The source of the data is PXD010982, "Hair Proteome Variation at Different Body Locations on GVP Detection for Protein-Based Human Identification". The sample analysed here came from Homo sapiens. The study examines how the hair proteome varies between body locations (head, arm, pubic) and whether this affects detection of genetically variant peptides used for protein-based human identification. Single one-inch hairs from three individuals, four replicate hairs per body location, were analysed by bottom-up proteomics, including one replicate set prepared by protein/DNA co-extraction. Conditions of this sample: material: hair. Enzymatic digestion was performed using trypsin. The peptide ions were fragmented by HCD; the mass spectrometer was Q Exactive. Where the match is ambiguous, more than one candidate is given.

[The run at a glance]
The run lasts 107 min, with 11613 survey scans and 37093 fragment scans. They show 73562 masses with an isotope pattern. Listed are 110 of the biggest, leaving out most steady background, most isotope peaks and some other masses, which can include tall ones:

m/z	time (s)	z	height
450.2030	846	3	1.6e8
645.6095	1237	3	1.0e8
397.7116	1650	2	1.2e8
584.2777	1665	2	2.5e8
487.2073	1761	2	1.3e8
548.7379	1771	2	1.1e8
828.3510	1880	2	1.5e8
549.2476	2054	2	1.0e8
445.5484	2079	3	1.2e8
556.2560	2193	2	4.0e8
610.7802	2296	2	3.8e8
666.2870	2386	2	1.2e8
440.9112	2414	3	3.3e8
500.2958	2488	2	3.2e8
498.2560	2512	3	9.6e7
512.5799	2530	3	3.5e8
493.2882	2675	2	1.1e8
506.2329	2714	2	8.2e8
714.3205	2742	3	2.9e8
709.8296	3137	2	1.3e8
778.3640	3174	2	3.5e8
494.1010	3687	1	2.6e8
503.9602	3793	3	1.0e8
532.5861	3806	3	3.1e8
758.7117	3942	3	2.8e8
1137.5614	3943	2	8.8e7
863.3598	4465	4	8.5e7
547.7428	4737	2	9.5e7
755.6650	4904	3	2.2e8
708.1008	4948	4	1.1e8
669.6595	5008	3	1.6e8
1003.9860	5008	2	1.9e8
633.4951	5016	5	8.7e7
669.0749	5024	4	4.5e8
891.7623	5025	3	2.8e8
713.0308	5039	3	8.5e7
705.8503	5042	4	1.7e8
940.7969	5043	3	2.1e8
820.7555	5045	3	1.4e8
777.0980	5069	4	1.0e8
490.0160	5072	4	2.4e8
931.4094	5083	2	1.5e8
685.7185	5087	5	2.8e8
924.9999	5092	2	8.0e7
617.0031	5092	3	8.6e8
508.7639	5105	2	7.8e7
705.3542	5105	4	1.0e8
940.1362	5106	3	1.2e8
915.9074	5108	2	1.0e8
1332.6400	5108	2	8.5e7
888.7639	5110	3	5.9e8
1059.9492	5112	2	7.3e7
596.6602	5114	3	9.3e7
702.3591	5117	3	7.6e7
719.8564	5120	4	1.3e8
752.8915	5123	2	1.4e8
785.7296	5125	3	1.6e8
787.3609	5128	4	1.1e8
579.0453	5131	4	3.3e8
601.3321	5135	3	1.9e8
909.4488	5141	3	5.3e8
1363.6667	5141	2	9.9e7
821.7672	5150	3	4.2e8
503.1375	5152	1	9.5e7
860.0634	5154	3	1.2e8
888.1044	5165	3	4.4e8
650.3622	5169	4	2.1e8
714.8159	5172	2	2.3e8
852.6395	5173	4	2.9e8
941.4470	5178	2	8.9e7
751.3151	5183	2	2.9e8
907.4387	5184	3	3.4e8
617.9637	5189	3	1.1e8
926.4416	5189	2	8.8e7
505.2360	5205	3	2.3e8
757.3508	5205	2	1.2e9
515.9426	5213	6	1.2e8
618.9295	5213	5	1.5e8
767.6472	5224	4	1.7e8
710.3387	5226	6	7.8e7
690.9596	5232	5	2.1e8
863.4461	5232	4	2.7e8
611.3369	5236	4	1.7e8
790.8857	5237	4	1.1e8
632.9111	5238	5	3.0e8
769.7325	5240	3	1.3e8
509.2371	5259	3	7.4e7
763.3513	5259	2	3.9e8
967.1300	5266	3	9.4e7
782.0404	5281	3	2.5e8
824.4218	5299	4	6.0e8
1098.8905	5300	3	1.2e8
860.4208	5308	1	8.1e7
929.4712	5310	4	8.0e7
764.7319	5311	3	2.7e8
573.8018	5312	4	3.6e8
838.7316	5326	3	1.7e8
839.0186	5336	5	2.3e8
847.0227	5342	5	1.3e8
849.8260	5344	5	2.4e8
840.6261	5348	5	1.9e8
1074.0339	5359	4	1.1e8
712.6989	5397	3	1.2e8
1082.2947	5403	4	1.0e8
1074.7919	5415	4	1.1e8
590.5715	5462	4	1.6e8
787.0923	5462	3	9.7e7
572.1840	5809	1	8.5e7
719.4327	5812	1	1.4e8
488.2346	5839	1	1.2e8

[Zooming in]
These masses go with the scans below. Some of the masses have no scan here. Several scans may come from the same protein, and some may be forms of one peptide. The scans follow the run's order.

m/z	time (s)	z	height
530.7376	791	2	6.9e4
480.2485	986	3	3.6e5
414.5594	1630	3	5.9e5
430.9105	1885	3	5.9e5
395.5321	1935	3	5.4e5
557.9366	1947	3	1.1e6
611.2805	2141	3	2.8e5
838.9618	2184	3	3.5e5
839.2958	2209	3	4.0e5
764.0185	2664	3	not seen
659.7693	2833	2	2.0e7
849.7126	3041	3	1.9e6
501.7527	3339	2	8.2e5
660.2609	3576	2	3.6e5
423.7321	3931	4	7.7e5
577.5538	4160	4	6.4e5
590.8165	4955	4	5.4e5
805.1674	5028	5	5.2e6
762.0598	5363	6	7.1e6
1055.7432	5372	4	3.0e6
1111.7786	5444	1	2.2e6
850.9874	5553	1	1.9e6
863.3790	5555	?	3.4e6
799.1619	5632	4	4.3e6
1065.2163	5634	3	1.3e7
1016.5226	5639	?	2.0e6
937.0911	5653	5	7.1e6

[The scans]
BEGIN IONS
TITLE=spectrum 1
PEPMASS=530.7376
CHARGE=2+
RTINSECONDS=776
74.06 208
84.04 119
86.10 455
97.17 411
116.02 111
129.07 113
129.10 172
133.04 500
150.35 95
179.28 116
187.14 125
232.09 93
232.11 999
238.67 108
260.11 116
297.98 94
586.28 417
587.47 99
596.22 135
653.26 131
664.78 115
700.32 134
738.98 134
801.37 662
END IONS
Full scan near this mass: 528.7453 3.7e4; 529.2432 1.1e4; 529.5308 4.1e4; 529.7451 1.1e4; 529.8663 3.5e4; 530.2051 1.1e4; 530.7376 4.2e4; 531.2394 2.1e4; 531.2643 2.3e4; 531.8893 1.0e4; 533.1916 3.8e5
Sequence: C(cam)VTNPC(cam)GPR
ID confidence: 80%
Close rivals: nothing close
Source protein: Keratin, type I cuticular Ha3-II (KRT33B, Q14525) (or a close relative), if the peptide is right
Ion assignments: immonium T at 74.06 | a1+ at 133.04 | a2+ at 232.11 | b2+ at 260.11 | y5+ at 586.28 | y6+ at 700.32 | y7+ at 801.37

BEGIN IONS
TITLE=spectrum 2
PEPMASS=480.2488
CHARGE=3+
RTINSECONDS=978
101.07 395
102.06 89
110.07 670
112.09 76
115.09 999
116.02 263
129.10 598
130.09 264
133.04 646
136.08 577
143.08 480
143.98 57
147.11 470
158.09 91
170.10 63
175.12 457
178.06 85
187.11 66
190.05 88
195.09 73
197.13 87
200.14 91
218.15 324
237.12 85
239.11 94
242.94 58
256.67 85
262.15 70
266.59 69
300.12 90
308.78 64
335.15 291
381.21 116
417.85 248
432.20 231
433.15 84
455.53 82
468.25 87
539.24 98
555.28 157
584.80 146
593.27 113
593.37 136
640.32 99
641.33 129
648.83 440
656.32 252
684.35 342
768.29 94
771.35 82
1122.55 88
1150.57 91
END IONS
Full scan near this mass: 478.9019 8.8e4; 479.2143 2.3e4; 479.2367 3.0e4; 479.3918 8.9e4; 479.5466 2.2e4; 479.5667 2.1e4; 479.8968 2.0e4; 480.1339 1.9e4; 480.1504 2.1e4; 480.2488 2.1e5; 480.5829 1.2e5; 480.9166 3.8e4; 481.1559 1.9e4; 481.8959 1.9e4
Sequence: AAQRLQDTSSYAK
ID confidence: 99%
Close rivals: nothing close
Source protein: Desmoplakin (DSP, P15924)
Ion assignments: immonium Q at 101.07 | immonium R-NH3 at 112.09 | a2+ at 115.09 | y1-H2O+ at 129.10 | y1-NH3+ at 130.09 | immonium Y at 136.08 | b2+ at 143.08 | y1+ at 147.11 | y2-H2O+ at 200.14 | y2+ at 218.15 | b5-NH3++ at 262.15 | y3+ at 381.21 | y4+ at 468.25 | y5+ at 555.28 | y10++ at 584.80 | y11-NH3++ at 640.32 | y11++ at 648.83 | y6+ at 656.32 | y12++ at 684.35 | y7+ at 771.35 | y10-H2O+ at 1150.57

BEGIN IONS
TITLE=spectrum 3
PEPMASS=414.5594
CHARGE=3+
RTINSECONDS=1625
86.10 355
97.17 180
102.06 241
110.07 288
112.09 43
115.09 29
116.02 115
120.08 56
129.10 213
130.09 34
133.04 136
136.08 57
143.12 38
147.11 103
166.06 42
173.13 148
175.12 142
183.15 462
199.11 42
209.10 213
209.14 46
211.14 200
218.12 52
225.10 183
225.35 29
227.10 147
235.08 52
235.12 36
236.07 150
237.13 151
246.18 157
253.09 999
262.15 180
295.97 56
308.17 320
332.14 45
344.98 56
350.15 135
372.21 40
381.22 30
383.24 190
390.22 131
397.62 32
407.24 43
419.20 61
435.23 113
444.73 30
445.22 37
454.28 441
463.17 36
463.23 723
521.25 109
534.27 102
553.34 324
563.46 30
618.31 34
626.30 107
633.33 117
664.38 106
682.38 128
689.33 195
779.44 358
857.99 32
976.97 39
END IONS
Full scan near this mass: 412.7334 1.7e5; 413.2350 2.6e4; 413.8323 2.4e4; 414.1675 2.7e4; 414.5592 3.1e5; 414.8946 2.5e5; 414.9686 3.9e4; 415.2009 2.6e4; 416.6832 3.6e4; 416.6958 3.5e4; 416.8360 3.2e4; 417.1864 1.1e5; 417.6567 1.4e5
Sequence: DHPLPEVAHVK
ID confidence: 99%
Close rivals: nothing close
Source protein: Cytochrome c oxidase subunit 4 isoform 1, mitochondrial (COX4I1, P13073)
Ion assignments: immonium L/I at 86.10 | immonium E at 102.06 | immonium H at 110.07 | y1-H2O+ at 129.10 | y1-NH3+ at 130.09 | y1+ at 147.11 | internal PL-CO at 183.15 | internal PE-CO at 199.11 | internal AH at 209.10 | internal HV-CO at 209.14 | internal PL at 211.14 | a2+ at 225.10 | internal PE at 227.10 | b2-H2O+ at 235.08 | internal HP at 235.12 | internal HV at 237.13 | y2+ at 246.18 | b2+ at 253.09 | internal VAH at 308.17 | b3-H2O+ at 332.14 | b3+ at 350.15 | y7-H2O++ at 381.22 | y3+ at 383.24 | y7++ at 390.22 | internal VAHV at 407.24 | a4+ at 435.23 | b4-H2O+ at 445.22 | y4+ at 454.28 | b4+ at 463.23 | y5+ at 553.34 | internal PEVAHV at 633.33 | y6-H2O+ at 664.38 | y6+ at 682.38 | b6+ at 689.33 | y7+ at 779.44

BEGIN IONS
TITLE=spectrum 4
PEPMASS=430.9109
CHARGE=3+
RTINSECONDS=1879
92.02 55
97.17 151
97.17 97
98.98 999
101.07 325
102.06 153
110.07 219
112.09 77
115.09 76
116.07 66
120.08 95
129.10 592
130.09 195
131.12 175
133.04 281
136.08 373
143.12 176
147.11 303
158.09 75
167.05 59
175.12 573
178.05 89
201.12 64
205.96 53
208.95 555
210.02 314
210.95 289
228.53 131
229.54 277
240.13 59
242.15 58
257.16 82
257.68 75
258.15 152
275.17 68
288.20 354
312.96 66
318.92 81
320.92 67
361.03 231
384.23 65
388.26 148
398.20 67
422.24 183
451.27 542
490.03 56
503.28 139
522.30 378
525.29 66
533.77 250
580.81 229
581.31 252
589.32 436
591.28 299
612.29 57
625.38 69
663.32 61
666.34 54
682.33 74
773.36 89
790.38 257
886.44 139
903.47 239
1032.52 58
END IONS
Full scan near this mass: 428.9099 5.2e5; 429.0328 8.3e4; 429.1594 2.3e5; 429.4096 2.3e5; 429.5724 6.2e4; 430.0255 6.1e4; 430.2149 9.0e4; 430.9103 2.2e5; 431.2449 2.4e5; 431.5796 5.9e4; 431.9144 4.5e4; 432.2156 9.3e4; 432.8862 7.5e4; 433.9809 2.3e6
Sequence: LQRVQYDLQK
ID confidence: 99%
Close rivals: nothing close
Source protein: Desmoplakin (DSP, P15924)
Ion assignments: immonium Q at 101.07 | immonium R-NH3 at 112.09 | y1-H2O+ at 129.10 | y1-NH3+ at 130.09 | immonium Y at 136.08 | y1+ at 147.11 | b2+ at 242.15 | y2-H2O+ at 257.16 | y2-NH3+ at 258.15 | y2+ at 275.17 | internal QRV at 384.23 | y3+ at 388.26 | y4+ at 503.28 | y8++ at 525.29 | y9-NH3++ at 580.81 | y9-NH3++ iso1 at 581.31 | y9++ at 589.32 | b5+ at 625.38 | y5+ at 666.34 | b7-NH3+ at 886.44 | b7+ at 903.47

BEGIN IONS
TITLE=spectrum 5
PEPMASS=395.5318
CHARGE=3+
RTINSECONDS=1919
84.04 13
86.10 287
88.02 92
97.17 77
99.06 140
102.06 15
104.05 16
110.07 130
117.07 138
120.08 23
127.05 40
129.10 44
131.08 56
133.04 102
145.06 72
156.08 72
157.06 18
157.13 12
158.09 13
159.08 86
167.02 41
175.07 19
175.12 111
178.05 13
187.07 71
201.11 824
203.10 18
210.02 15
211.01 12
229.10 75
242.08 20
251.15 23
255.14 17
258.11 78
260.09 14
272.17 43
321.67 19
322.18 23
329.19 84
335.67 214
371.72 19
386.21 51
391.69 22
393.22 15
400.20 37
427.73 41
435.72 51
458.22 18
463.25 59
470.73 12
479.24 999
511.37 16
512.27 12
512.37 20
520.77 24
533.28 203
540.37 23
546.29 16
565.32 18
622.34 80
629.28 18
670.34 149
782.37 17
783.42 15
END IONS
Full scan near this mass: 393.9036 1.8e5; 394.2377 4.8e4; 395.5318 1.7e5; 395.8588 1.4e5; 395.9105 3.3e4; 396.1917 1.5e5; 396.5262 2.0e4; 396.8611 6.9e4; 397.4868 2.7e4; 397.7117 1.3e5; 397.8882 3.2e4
Sequence: GSDAALHFNPR
ID confidence: 99%
Close rivals: nothing close
Source protein: Galectin-7 (LGALS7, P47929)
Ion assignments: immonium L/I at 86.10 | immonium H at 110.07 | a2+ at 117.07 | immonium F at 120.08 | b2-H2O+ at 127.05 | b2+ at 145.06 | y1-NH3+ at 158.09 | y1+ at 175.12 | b3-H2O+ at 242.08 | y2-NH3+ at 255.14 | internal DAA at 258.11 | b3+ at 260.09 | y2+ at 272.17 | y5++ at 335.67 | y3+ at 386.21 | internal AALH at 393.22 | y7++ at 427.73 | y8++ at 463.25 | y9++ at 520.77 | y4+ at 533.28 | y5+ at 670.34 | y6+ at 783.42

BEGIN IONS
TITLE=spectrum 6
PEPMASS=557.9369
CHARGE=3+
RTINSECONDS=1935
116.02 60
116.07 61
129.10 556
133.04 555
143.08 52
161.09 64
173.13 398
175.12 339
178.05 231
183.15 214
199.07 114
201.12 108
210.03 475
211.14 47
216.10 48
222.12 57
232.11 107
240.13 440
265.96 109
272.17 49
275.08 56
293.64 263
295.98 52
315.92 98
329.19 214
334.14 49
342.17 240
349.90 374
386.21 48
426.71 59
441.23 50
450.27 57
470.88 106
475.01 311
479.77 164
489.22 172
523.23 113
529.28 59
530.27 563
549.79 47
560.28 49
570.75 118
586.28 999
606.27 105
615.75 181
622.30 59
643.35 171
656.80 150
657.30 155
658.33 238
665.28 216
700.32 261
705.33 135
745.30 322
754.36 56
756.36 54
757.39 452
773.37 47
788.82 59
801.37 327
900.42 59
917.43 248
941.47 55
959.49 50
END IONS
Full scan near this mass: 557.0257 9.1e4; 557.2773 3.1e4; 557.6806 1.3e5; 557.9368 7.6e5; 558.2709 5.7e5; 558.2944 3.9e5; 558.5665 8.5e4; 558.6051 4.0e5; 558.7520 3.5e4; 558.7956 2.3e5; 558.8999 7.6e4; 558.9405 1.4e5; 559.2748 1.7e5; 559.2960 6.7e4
Sequence: EKPIGSC(cam)VTNPC(cam)GPR
ID confidence: 99%
Close rivals: nothing close
Source protein: Keratin, type I cuticular Ha3-II (KRT33B, Q14525) (or a close relative)
Ion assignments: immonium C(cam) at 133.04 | y1+ at 175.12 | b2-H2O+ at 240.13 | y2+ at 272.17 | y5++ at 293.64 | y3+ at 329.19 | b4-H2O+ at 450.27 | y4+ at 489.22 | y5+ at 586.28 | y6+ at 700.32 | b7-H2O+ at 754.36 | y7+ at 801.37 | y8+ at 900.42

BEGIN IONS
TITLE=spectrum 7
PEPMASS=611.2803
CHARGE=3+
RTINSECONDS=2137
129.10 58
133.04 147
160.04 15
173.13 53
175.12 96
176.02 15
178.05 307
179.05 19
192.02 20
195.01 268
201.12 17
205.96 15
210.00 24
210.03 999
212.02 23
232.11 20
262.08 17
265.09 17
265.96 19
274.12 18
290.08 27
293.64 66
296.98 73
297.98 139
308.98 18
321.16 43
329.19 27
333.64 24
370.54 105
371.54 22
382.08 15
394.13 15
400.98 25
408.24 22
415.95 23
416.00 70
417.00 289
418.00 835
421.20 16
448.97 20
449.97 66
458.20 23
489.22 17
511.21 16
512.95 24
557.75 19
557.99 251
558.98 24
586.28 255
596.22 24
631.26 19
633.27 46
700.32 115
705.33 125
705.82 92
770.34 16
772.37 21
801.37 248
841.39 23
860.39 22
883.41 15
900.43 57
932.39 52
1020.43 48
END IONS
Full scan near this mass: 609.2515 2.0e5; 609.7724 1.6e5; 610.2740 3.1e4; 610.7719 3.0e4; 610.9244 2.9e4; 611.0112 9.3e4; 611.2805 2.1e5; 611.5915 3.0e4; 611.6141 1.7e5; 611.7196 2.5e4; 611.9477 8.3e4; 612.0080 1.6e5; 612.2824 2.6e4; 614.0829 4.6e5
Against scan 6, this peptide measures about 160.03 Da heavier. The peaks in common include scan 6's y1+, y3+, y4+, y5+, y5++, y6+, y7+ and y8+.
Sequence: C(cam)EKPIGSC(cam)VTNPC(cam)GPR
ID confidence: 99%
Close rivals: nothing close
Source protein: Keratin, type I cuticular Ha3-II (KRT33B, Q14525) (or a close relative)
Ion assignments: a1+ at 133.04 | y1+ at 175.12 | a2+ at 262.08 | b2+ at 290.08 | y5++ at 293.64 | y3+ at 329.19 | y4+ at 489.22 | b10-H2O++ at 557.75 | y5+ at 586.28 | y6+ at 700.32 | b7+ at 772.37 | y7+ at 801.37 | y8-NH3+ at 883.41 | y8+ at 900.43 | b8+ at 932.39

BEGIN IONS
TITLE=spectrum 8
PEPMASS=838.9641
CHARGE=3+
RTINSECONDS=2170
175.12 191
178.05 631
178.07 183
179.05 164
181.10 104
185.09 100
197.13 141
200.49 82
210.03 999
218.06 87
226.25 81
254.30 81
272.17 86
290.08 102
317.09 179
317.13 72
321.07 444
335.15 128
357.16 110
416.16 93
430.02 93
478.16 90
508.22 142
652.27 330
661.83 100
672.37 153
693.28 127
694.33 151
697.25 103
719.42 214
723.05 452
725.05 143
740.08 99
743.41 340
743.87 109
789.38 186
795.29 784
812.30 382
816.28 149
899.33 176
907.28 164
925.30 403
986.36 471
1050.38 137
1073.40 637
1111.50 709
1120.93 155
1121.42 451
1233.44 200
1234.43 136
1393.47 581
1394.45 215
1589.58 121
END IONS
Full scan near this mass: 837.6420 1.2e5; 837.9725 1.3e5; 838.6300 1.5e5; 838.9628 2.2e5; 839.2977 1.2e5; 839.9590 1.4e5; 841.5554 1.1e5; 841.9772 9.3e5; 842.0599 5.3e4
Sequence: GGC(cam)GSSC(cam)C(cam)VPVC(cam)C(cam)SSSC(cam)GSC(cam)GGSK at M+1
ID confidence: 90%
Close rivals: nothing close
Source protein: Keratin-associated protein 5-3 (KRTAP5-3, Q6L8H2) (or a close relative)
Ion assignments: internal C(cam)VP at 357.16 | y5+ at 508.22 | y7+ at 652.27 | y15++ at 795.29 | y8+ at 812.30 | y9+ at 899.33 | b9-H2O+ at 907.28 | b9+ at 925.30 | y10+ at 986.36 | y11+ at 1073.40 | b11+ at 1121.42 | y12+ at 1233.44 | y13+ at 1393.47 | y15+ at 1589.58

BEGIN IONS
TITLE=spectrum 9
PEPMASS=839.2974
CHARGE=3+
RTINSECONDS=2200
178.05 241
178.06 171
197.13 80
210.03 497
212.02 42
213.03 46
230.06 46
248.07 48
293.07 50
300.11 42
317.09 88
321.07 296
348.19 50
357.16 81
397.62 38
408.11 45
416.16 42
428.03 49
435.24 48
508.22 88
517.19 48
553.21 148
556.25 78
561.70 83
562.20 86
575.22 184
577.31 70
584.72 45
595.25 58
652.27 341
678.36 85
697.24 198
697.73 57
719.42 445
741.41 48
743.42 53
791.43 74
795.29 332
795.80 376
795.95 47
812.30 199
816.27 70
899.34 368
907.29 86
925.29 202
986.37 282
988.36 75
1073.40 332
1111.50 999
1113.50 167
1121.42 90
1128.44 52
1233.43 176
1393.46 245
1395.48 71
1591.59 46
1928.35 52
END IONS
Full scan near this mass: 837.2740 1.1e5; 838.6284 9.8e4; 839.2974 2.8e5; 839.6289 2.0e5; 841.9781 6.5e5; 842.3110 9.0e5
Sequence: GGC(cam)GSSC(cam)C(cam)VPVC(cam)C(cam)SSSC(cam)GSC(cam)GGSK at M+2
ID confidence: 90%
Close rivals: nothing close
Source protein: Keratin-associated protein 5-3 (KRTAP5-3, Q6L8H2) (or a close relative)
Ion assignments: y4+ at 348.19 | internal C(cam)VP at 357.16 | y5+ at 508.22 | internal C(cam)C(cam)VP at 517.19 | y6+ at 595.25 | y7+ at 652.27 | y13++ at 697.24 | y15++ at 795.29 | y8+ at 812.30 | y9+ at 899.34 | b9-H2O+ at 907.29 | b9+ at 925.29 | y10+ at 986.37 | y11+ at 1073.40 | b11+ at 1121.42 | y12+ at 1233.43 | y13+ at 1393.46

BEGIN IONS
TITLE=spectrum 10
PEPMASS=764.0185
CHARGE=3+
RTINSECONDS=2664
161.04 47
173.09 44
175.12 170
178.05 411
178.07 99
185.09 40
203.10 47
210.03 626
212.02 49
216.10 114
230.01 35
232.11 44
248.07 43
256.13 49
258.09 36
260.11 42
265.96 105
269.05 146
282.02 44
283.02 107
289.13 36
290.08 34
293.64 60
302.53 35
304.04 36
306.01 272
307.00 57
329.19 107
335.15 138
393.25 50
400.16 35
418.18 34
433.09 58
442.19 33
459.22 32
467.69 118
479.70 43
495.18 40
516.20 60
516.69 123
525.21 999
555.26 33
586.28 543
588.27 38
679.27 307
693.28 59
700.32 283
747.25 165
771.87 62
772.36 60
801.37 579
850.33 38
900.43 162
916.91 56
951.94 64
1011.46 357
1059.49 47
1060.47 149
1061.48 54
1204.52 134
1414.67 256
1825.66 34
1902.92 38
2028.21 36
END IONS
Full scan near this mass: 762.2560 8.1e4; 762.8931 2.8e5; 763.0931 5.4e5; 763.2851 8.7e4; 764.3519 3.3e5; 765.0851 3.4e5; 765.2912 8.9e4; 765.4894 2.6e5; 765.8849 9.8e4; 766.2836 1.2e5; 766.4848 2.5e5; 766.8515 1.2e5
Against scan 7, this peptide measures about 458.21 Da heavier. The peaks in common include that scan's y1+, y3+, y5+, y5++, y6+, y7+ and y8+.
Sequence: ATTNAC(cam)EKPIGSC(cam)VTNPC(cam)GPR
ID confidence: 99%
Close rivals: nothing close
Source protein: Keratin, type I cuticular Ha3-II (KRT33B, Q14525) (or a close relative)
Ion assignments: b2+ at 173.09 | y1+ at 175.12 | b3-H2O+ at 256.13 | y5++ at 293.64 | y3+ at 329.19 | internal C(cam)EK at 418.18 | b5-NH3+ at 442.19 | b5+ at 459.22 | y5+ at 586.28 | y6+ at 700.32 | y14++ at 771.87 | y7+ at 801.37 | y8+ at 900.43 | y17++ at 951.94 | y19++ at 1059.49 | y9+ at 1060.47 | y11+ at 1204.52 | y13+ at 1414.67

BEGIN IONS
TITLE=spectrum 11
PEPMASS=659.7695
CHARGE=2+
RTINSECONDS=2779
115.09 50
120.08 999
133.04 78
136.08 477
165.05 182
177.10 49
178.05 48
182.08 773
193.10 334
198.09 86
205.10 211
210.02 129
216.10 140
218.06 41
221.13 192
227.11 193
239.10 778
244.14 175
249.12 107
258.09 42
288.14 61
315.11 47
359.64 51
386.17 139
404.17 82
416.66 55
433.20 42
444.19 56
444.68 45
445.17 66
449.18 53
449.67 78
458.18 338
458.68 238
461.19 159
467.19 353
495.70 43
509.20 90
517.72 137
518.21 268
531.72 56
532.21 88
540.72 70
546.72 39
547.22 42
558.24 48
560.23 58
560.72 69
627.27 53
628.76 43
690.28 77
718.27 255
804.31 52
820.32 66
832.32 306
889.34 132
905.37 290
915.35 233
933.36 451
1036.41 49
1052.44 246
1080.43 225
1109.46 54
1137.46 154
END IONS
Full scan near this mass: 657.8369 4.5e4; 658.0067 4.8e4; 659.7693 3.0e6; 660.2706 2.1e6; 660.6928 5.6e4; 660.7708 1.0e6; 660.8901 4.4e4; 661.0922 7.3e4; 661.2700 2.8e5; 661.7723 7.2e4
Sequence: SRC(cam)GPC(cam)NTFGY
ID confidence: 99%
Close rivals: nothing close
Source protein: Keratin, type I cuticular Ha3-II (KRT33B, Q14525) (or a close relative)
Ion assignments: immonium F at 120.08 | immonium C(cam) at 133.04 | immonium Y at 136.08 | internal FG-CO at 177.10 | y1+ at 182.08 | internal NT-H2O at 198.09 | internal FG at 205.10 | internal NT at 216.10 | internal C(cam)G at 218.06 | internal TF-CO at 221.13 | b2-NH3+ at 227.11 | y2+ at 239.10 | b2+ at 244.14 | internal TF at 249.12 | internal PC(cam) at 258.09 | internal C(cam)GP at 315.11 | b6++ at 359.64 | y3+ at 386.17 | b3+ at 404.17 | b7++ at 416.66 | a4+ at 433.20 | b8-H2O++ at 458.18 | b8-NH3++ at 458.68 | b4+ at 461.19 | b8++ at 467.19 | b9-H2O++ at 531.72 | b9-NH3++ at 532.21 | b9++ at 540.72 | b5+ at 558.24 | b10-H2O++ at 560.23 | b10-NH3++ at 560.72 | a6+ at 690.28 | b6+ at 718.27 | b7+ at 832.32 | a8+ at 905.37 | b8+ at 933.36 | a9+ at 1052.44 | b9+ at 1080.43 | a10+ at 1109.46 | b10+ at 1137.46

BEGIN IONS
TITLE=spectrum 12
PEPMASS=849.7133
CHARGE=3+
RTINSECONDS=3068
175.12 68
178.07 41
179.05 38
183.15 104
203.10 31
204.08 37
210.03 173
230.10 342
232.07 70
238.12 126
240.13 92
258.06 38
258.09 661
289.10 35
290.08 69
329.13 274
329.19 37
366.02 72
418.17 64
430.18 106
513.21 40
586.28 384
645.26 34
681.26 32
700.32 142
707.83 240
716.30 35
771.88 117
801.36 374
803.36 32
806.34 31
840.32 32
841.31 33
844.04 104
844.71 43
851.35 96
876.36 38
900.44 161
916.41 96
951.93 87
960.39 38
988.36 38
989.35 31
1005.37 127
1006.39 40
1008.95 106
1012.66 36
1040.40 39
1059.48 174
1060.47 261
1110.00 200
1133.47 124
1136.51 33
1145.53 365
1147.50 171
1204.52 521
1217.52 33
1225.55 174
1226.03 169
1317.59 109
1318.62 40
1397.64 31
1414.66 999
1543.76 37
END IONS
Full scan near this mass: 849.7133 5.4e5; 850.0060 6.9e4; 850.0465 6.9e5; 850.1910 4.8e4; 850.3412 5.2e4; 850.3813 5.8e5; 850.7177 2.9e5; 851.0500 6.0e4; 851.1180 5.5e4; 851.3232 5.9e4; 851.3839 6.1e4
Against scan 10, the neutral mass is about 257.08 Da heavier. Recurring here: that scan's y7+, y8+, y9+, y11+, y13+, y14++, y17++ and y19++. Moved by the same mass: that scan's b2+ to 430.18 (b4+ here), b5+ to 716.30 (b7+ here).
Sequence: PC(cam)ATTNAC(cam)EKPIGSC(cam)VTNPC(cam)GPR
ID confidence: 99%
Close rivals: nothing close
Source protein: Keratin, type I cuticular Ha3-II (KRT33B, Q14525) (or a close relative)
Ion assignments: y1+ at 175.12 | internal TT at 203.10 | internal C(cam)A-CO at 204.08 | a2+ at 230.10 | internal C(cam)A at 232.07 | b2+ at 258.09 | internal C(cam)E at 290.08 | b3+ at 329.13 | y3+ at 329.19 | internal C(cam)EK at 418.17 | b4+ at 430.18 | b5-H2O+ at 513.21 | y5+ at 586.28 | b6+ at 645.26 | y6+ at 700.32 | y13++ at 707.83 | b7+ at 716.30 | y14++ at 771.88 | y7+ at 801.36 | precursor-NH3+++ at 844.04 | y8+ at 900.44 | y16++ at 916.41 | y17++ at 951.93 | b9-NH3+ at 988.36 | b9+ at 1005.37 | y18++ at 1008.95 | y19++ at 1059.48 | y9+ at 1060.47 | y20++ at 1110.00 | b10+ at 1133.47 | y21-H2O++ at 1136.51 | y21++ at 1145.53 | y10+ at 1147.50 | y11+ at 1204.52 | y22++ at 1225.55 | y12+ at 1317.59 | y13-NH3+ at 1397.64 | y13+ at 1414.66

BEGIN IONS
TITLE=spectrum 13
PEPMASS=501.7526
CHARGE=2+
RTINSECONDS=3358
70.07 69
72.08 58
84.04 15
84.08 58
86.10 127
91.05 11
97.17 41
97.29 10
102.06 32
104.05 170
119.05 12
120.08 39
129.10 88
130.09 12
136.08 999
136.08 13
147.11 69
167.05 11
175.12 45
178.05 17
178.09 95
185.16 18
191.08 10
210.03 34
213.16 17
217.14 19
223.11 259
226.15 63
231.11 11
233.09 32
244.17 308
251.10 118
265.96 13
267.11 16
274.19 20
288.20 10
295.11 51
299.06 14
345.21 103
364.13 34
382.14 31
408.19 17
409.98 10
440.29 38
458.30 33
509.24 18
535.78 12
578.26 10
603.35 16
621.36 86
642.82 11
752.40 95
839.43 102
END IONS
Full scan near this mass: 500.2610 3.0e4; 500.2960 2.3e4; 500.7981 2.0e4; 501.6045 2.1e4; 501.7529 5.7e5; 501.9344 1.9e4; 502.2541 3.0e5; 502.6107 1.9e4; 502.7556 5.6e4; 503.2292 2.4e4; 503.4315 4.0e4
Sequence: YSMYLTPK
ID confidence: 99%
Close rivals: nothing close
Source protein: Tripartite motif-containing protein 29 (TRIM29, Q14134)
Ion assignments: immonium P at 70.07 | immonium K-NH3 at 84.08 | immonium L/I at 86.10 | immonium M at 104.05 | y1-H2O+ at 129.10 | y1-NH3+ at 130.09 | immonium Y at 136.08 | y1+ at 147.11 | a2+ at 223.11 | y2-H2O+ at 226.15 | b2-H2O+ at 233.09 | y2+ at 244.17 | b2+ at 251.10 | internal MY-CO at 267.11 | internal MY at 295.11 | y3+ at 345.21 | b3-H2O+ at 364.13 | b3+ at 382.14 | internal MYL at 408.19 | y4-H2O+ at 440.29 | y4+ at 458.30 | internal MYLT at 509.24 | y5-H2O+ at 603.35 | y5+ at 621.36 | y6+ at 752.40 | y7+ at 839.43

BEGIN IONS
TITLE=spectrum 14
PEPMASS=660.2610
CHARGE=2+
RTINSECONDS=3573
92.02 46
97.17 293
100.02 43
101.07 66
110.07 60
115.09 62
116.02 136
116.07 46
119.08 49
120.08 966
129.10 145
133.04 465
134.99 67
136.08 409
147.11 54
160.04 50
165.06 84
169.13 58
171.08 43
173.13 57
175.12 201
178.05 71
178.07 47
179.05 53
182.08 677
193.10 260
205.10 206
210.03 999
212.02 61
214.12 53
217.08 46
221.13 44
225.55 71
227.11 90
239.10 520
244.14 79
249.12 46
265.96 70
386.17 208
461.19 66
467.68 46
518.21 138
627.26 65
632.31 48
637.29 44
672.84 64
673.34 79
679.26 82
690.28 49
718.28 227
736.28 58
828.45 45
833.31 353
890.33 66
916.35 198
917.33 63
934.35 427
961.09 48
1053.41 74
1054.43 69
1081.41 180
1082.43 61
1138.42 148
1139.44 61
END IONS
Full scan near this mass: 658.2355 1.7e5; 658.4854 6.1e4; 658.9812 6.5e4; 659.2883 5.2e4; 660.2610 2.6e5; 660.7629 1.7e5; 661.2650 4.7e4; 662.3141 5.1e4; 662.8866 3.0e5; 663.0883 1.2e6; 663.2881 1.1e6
Relative to scan 11, the neutral mass is about 0.98 Da heavier. Shared peaks include that scan's b2+, b4+, b6+, y1+, y2+ and y3+. Moved by the same mass, divided by the ion's charge: that scan's b7+ to 833.31, b8+ to 934.35, b8++ to 467.68, b9+ to 1081.41, b10+ to 1138.42.
Sequence: SRC(cam)GPC(cam)N(deam)TFGY
ID confidence: 99%
Close rivals: nothing close
Source protein: Keratin, type I cuticular Ha3-II (KRT33B, Q14525) (or a close relative)
Ion assignments: immonium F at 120.08 | immonium C(cam) at 133.04 | immonium Y at 136.08 | y1+ at 182.08 | internal FG at 205.10 | internal N(deam)T at 217.08 | internal TF-CO at 221.13 | b2-NH3+ at 227.11 | y2+ at 239.10 | b2+ at 244.14 | internal TF at 249.12 | y3+ at 386.17 | b4+ at 461.19 | b8++ at 467.68 | a6+ at 690.28 | b6+ at 718.28 | b7+ at 833.31 | y8+ at 916.35 | b8-NH3+ at 917.33 | b8+ at 934.35 | b9+ at 1081.41 | b10+ at 1138.42

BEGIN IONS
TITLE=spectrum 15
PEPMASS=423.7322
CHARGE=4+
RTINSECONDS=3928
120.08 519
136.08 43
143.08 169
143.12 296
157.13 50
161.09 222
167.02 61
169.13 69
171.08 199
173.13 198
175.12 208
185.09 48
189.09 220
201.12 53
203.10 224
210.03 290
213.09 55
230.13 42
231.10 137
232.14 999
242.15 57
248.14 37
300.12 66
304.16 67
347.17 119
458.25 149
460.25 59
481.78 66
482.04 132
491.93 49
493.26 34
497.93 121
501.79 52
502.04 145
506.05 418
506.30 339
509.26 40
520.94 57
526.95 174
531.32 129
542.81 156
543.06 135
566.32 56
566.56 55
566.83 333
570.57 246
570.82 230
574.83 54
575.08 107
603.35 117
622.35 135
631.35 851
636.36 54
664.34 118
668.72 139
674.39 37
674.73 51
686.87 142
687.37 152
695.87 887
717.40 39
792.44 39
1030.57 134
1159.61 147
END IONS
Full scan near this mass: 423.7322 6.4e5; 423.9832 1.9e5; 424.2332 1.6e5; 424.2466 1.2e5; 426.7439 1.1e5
Sequence: ISTEEAIRKGFIDGR
ID confidence: 99%
Close rivals: nothing close
Source protein: Desmoplakin (DSP, P15924)
Ion assignments: immonium F at 120.08 | internal ST-CO at 161.09 | internal ST-H2O at 171.08 | a2+ at 173.13 | y1+ at 175.12 | internal ST at 189.09 | b2+ at 201.12 | internal TE-CO at 203.10 | internal TE-H2O at 213.09 | internal TE at 231.10 | y2+ at 232.14 | y5++ at 304.16 | y3+ at 347.17 | y4+ at 460.25 | y13+++ at 497.93 | y14+++ at 526.95 | y9++ at 531.32 | y10++ at 566.83 | y11-H2O++ at 622.35 | y11++ at 631.35 | y6+ at 664.34 | y12-H2O++ at 686.87 | y12-NH3++ at 687.37 | y12++ at 695.87 | y7+ at 792.44

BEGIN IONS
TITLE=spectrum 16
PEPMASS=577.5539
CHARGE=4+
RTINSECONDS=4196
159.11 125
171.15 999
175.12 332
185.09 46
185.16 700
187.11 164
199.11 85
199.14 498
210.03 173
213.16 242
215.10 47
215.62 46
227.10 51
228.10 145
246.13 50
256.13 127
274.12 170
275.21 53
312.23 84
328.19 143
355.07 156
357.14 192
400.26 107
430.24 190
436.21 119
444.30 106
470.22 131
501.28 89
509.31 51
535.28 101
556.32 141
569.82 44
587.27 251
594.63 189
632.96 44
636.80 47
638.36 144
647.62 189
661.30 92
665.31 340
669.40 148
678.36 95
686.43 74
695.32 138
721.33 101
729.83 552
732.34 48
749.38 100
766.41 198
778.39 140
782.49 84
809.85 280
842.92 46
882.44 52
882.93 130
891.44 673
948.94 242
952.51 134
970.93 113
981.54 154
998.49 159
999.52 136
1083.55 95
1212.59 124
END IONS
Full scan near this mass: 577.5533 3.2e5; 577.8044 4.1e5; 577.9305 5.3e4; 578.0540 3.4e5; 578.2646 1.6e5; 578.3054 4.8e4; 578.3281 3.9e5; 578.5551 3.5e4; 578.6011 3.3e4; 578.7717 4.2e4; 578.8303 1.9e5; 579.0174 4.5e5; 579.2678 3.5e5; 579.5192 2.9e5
Sequence: VVIVDPETNKEMSVQEAYKK
ID confidence: 99%
Close rivals: nothing close
Source protein: Desmoplakin (DSP, P15924)
Ion assignments: a2+ at 171.15 | b2+ at 199.14 | y2+ at 275.21 | b3+ at 312.23 | internal IVD at 328.19 | y4+ at 509.31 | y15+++ at 594.63 | y5+ at 638.36 | y6-NH3+ at 749.38 | y6+ at 766.41 | y13++ at 778.39 | y14++ at 842.92 | y15-H2O++ at 882.44 | y15-NH3++ at 882.93 | y15++ at 891.44 | y16++ at 948.94 | y8+ at 952.51 | y17++ at 998.49 | y9+ at 1083.55 | y10+ at 1212.59

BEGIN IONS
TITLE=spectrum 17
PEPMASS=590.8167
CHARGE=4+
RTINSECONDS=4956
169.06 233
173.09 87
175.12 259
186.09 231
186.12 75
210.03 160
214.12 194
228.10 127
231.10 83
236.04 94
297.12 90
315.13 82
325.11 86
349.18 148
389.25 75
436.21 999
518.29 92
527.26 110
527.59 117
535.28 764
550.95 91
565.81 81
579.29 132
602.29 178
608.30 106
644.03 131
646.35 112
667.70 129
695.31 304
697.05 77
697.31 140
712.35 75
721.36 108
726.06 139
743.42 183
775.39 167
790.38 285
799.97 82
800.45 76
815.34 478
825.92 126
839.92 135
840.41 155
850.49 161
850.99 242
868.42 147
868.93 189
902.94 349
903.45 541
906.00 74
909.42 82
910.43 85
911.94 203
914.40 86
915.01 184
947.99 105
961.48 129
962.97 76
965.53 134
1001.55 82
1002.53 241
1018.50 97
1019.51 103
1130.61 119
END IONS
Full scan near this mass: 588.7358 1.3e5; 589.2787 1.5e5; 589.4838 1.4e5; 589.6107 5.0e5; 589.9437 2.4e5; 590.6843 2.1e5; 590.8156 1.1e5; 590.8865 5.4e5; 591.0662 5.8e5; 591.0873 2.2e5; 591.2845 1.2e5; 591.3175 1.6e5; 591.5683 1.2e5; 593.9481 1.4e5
Sequence: ANSSATETINKLKVQEQELTR
ID confidence: 99%
Close rivals: nothing close
Source protein: Desmoplakin (DSP, P15924)
Ion assignments: b2-NH3+ at 169.06 | y1+ at 175.12 | b2+ at 186.09 | y3-H2O++ at 186.12 | y3+ at 389.25 | y4+ at 518.29 | y9++ at 565.81 | y16+++ at 644.03 | y5+ at 646.35 | y17+++ at 667.70 | y12++ at 743.42 | y6+ at 775.39 | y13++ at 799.97 | y14++ at 850.49 | y14++ iso1 at 850.99 | y7+ at 903.45 | y15-H2O++ at 906.00 | y15++ at 915.01 | y16++ at 965.53 | y8+ at 1002.53 | y9+ at 1130.61
Probably co-isolated: LC(cam)EGVEAVNVC(cam)VSSSR (3+), giving y3+ at 349.18 | y4+ at 436.21 | y5+ at 535.28 | y6+ at 695.31

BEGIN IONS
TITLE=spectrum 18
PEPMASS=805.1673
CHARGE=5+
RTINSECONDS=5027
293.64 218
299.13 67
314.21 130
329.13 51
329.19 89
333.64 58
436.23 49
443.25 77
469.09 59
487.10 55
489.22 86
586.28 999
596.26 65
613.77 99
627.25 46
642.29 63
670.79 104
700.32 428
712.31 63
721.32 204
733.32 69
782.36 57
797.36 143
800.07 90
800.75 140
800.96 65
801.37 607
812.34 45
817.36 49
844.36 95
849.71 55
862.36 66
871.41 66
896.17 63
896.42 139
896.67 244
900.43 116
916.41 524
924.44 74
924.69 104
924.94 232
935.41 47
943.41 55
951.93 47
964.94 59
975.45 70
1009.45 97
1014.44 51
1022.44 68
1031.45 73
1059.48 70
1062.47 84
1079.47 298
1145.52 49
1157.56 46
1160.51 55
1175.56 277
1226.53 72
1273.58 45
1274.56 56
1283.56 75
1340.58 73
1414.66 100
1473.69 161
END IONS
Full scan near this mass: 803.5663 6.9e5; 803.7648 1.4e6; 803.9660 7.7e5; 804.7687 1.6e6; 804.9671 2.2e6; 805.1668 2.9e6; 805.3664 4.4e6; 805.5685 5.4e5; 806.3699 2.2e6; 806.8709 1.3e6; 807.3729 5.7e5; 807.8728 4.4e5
Sequence: SLLESEDC(cam)KLPSNPC(cam)ATTNAC(cam)EKPIGSC(cam)VTNPC(cam)GPR at M+2
ID confidence: 90%
Close rivals: nothing close
Source protein: Keratin, type I cuticular Ha3-II (KRT33B, Q14525) (or a close relative)
Ion assignments: y5++ at 293.64 | internal PSN at 299.13 | b3+ at 314.21 | internal PC(cam)A at 329.13 | y3+ at 329.19 | b4+ at 443.25 | y4+ at 489.22 | y5+ at 586.28 | internal PSNPC(cam)A at 627.25 | y6+ at 700.32 | y7+ at 801.37 | y22+++ at 817.36 | y23+++ at 849.71 | y8+ at 900.43 | y16++ at 916.41 | b17-NH3++ at 943.41 | b17++ at 951.93 | b19++ at 1059.48 | b9+ at 1062.47 | y21++ at 1145.52 | b10-H2O+ at 1157.56 | b10+ at 1175.56 | y13+ at 1414.66 | b13+ at 1473.69

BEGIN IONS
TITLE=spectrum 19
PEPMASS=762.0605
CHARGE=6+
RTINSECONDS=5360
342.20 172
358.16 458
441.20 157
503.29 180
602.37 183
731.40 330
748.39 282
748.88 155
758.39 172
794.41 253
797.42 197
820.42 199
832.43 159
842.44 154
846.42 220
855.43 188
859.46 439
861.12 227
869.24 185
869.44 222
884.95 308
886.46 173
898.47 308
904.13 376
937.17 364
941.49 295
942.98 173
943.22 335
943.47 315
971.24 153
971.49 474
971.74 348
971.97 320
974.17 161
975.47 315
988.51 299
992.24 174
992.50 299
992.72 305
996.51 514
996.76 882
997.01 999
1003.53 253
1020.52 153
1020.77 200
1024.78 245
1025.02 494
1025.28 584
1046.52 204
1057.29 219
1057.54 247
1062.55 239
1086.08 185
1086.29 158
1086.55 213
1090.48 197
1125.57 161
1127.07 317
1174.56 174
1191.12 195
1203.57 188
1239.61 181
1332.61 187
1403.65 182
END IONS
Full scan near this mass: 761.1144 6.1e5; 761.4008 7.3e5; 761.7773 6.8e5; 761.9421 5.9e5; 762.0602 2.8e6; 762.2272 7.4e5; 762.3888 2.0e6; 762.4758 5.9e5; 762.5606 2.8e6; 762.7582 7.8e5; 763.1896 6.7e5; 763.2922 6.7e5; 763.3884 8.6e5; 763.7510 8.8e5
Sequence: none found

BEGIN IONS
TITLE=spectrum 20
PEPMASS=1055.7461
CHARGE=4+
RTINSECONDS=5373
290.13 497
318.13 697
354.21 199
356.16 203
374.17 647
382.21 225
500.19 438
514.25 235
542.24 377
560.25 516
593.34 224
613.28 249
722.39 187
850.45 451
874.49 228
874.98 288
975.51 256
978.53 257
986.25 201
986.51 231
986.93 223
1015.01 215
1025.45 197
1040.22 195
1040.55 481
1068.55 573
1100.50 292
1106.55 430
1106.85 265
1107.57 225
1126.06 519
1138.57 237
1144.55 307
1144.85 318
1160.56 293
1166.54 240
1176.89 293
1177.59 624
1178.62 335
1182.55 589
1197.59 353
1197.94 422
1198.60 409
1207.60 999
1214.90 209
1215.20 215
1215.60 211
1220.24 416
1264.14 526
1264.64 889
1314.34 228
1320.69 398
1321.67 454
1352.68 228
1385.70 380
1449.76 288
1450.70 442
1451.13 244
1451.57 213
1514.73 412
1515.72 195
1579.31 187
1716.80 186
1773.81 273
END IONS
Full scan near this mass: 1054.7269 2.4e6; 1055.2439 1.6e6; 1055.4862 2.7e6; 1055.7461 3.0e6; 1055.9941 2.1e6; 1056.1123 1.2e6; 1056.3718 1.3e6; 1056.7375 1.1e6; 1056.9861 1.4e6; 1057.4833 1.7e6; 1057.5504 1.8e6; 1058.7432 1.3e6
Sequence: EIMWINDC(cam)EEEELLYDWSDKNTNIAQKQEAFSIR at M+2
ID confidence: 85%
Close rivals: EIMWIN(deam)DC(cam)EEEELLYDWSDKNTNIAQKQEAFSIR at M+1 [5%]
Source protein: Desmoplakin (DSP, P15924)
Ion assignments for the leading candidate: b3-H2O+ at 356.16 | b3+ at 374.17 | b4-H2O+ at 542.24 | b4+ at 560.25 | y5+ at 593.34 | y6+ at 722.39 | y7+ at 850.45 | y15++ at 874.49 | y17++ at 975.51 | y8+ at 978.53 | y18++ at 1068.55 | y19++ at 1126.06 | y28+++ at 1144.55 | y29+++ at 1182.55 | y20-H2O++ at 1198.60 | y20++ at 1207.60 | y30+++ at 1220.24 | y21++ at 1264.14 | y21++ iso1 at 1264.64 | y22++ at 1320.69

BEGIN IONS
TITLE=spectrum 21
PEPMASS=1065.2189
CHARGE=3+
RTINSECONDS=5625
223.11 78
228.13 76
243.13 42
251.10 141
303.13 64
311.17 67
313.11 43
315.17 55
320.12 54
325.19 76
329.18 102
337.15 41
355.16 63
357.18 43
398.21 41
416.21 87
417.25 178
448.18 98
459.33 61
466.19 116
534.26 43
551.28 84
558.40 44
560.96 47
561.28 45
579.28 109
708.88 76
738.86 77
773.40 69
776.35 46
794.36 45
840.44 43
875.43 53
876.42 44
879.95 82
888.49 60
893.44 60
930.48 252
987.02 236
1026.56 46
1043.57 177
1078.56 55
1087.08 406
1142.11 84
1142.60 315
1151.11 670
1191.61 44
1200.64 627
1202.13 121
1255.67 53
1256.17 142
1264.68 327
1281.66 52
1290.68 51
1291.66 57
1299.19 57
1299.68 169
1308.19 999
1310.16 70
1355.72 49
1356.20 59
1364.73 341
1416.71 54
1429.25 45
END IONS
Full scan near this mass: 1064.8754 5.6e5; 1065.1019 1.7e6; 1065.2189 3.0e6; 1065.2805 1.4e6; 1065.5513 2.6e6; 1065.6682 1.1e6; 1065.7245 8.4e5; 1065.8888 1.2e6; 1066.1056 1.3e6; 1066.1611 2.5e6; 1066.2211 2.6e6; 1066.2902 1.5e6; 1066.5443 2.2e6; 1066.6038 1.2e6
Sequence: YSSQLSQVQSLITNVESQLAEIRSDLER
ID confidence: 99%
Close rivals: nothing close
Source protein: Keratin, type I cuticular Ha3-II (KRT33B, Q14525) (or a close relative)
Ion assignments: a2+ at 223.11 | internal QV at 228.13 | internal EI at 243.13 | b2+ at 251.10 | internal SSQ at 303.13 | internal SQL-H2O at 311.17 | internal SQV at 315.17 | b3-H2O+ at 320.12 | internal SQL at 329.18 | internal SSQL at 416.21 | y3+ at 417.25 | b4-H2O+ at 448.18 | b4+ at 466.19 | a5+ at 551.28 | b5-H2O+ at 561.28 | b5+ at 579.28 | y12++ at 708.88 | y13++ at 773.40 | b7-H2O+ at 776.35 | b7+ at 794.36 | b8-H2O+ at 875.43 | b8-NH3+ at 876.42 | y15++ at 879.95 | y7+ at 888.49 | b8+ at 893.44 | y16++ at 930.48 | y17++ at 987.02 | y18++ at 1043.57 | y19-NH3++ at 1078.56 | y19++ at 1087.08 | y20-H2O++ at 1142.11 | y20-NH3++ at 1142.60 | y20++ at 1151.11 | y21++ at 1200.64 | y22-H2O++ at 1255.67 | y22-NH3++ at 1256.17 | y22++ at 1264.68 | y23-H2O++ at 1299.19 | y23-NH3++ at 1299.68 | y23++ at 1308.19 | y24-H2O++ at 1355.72 | y24-NH3++ at 1356.20 | y24++ at 1364.73

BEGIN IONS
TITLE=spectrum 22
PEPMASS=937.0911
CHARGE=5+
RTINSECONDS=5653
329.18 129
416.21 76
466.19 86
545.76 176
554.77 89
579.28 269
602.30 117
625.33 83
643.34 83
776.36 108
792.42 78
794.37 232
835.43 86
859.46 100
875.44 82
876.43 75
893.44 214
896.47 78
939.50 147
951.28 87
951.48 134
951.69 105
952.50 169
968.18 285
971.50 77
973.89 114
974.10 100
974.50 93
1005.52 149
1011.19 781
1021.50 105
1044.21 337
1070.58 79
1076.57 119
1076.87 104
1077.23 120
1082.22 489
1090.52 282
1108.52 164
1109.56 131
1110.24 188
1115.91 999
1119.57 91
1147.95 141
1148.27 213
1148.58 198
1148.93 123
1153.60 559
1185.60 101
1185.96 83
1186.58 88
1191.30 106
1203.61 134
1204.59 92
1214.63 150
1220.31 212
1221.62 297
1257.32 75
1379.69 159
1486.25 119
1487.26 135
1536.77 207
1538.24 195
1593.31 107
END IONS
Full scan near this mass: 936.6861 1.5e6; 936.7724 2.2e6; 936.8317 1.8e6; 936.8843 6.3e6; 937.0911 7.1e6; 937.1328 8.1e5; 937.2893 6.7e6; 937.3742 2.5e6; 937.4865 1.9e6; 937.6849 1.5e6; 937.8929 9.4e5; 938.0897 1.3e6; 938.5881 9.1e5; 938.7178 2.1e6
Sequence: YSSQLSQVQSLITNVESQLAEIRSDLERQNQEYQVLLDVR at M+2
ID confidence: 45%
Close rivals: YSSQLSQVQSLITNVESQLAEIRSDLERQN(deam)QEYQVLLDVR at M+1 [20%]; YSSQLSQVQSLITNVESQLAEIRSDLERQNQ(deam)EYQVLLDVR at M+1 [5%]; YSSQLSQVQSLITNVESQLAEIRSDLERQNQEYQ(deam)VLLDVR at M+1 [5%]
Source protein: Keratin, type I cuticular Ha3-II (KRT33B, Q14525) (or a close relative), if the peptide is right
Ion assignments for the leading candidate: internal SQL at 329.18 | internal SSQL at 416.21 | b4+ at 466.19 | b5+ at 579.28 | b7-H2O+ at 776.36 | b7+ at 794.37 | b8-H2O+ at 875.44 | b8+ at 893.44 | y22+++ at 896.47 | y24+++ at 968.18 | y25+++ at 1011.19 | b9+ at 1021.50 | y26+++ at 1044.21 | y27+++ at 1082.22 | b10-H2O+ at 1090.52 | b10+ at 1108.52 | y28+++ at 1115.91 | y29+++ at 1153.60 | y30+++ at 1191.30 | b11-H2O+ at 1203.61 | b11-NH3+ at 1204.59 | y31+++ at 1220.31 | b11+ at 1221.62

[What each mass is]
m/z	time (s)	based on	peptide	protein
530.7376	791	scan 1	C(cam)VTNPC(cam)GPR (uncertain)	KRT33B (or a close relative), if the peptide is right
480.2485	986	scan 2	AAQRLQDTSSYAK	DSP
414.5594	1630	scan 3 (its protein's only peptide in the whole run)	DHPLPEVAHVK	COX4I1 (rests on one peptide)
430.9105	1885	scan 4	LQRVQYDLQK	DSP
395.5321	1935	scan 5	GSDAALHFNPR	LGALS7
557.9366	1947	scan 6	EKPIGSC(cam)VTNPC(cam)GPR	KRT33B (or a close relative)
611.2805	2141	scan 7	C(cam)EKPIGSC(cam)VTNPC(cam)GPR	KRT33B (or a close relative)
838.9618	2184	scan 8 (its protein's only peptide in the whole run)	GGC(cam)GSSC(cam)C(cam)VPVC(cam)C(cam)SSSC(cam)GSC(cam)GGSK at M+1	KRTAP5-3 (or a close relative) (rests on one peptide)
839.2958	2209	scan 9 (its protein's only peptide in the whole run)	GGC(cam)GSSC(cam)C(cam)VPVC(cam)C(cam)SSSC(cam)GSC(cam)GGSK at M+2	KRTAP5-3 (or a close relative) (rests on one peptide)
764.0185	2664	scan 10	ATTNAC(cam)EKPIGSC(cam)VTNPC(cam)GPR	KRT33B (or a close relative)
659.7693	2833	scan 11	SRC(cam)GPC(cam)NTFGY	KRT33B (or a close relative)
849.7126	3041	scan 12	PC(cam)ATTNAC(cam)EKPIGSC(cam)VTNPC(cam)GPR	KRT33B (or a close relative)
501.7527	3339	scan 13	YSMYLTPK	TRIM29
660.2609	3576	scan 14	SRC(cam)GPC(cam)N(deam)TFGY	KRT33B (or a close relative)
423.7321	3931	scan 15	ISTEEAIRKGFIDGR	DSP
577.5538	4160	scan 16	VVIVDPETNKEMSVQEAYKK	DSP
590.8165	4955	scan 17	ANSSATETINKLKVQEQELTR	DSP
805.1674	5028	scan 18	SLLESEDC(cam)KLPSNPC(cam)ATTNAC(cam)EKPIGSC(cam)VTNPC(cam)GPR at M+2	KRT33B (or a close relative)
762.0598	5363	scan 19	unknown	-
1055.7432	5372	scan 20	EIMWINDC(cam)EEEELLYDWSDKNTNIAQKQEAFSIR at M+2	DSP
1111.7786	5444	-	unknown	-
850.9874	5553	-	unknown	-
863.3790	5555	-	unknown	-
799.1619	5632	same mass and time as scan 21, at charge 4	YSSQLSQVQSLITNVESQLAEIRSDLER	KRT33B (or a close relative)
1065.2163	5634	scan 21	YSSQLSQVQSLITNVESQLAEIRSDLER	KRT33B (or a close relative)
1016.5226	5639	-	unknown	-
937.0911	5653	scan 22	YSSQLSQVQSLITNVESQLAEIRSDLERQNQEYQVLLDVR at M+2 (only a guess)	KRT33B (or a close relative), if the peptide is right

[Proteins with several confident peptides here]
- Scans 2, 4, 15, 16, 17 and 20: 6 peptides of Desmoplakin (DSP, P15924). These scans cover residues 282-315, 1507-1537, 2466-2485 and 2745-2772 of its 2871 residues.
- Scans 6, 7, 10, 11, 12, 14, 18 and 21: 7 peptides of Keratin, type I cuticular Ha3-II (KRT33B, Q14525). These scans cover residues 307-334 and 358-404 of its 404 residues. 1 of the peptides could also come from a close relative. Scans 1 and 22 may belong here too.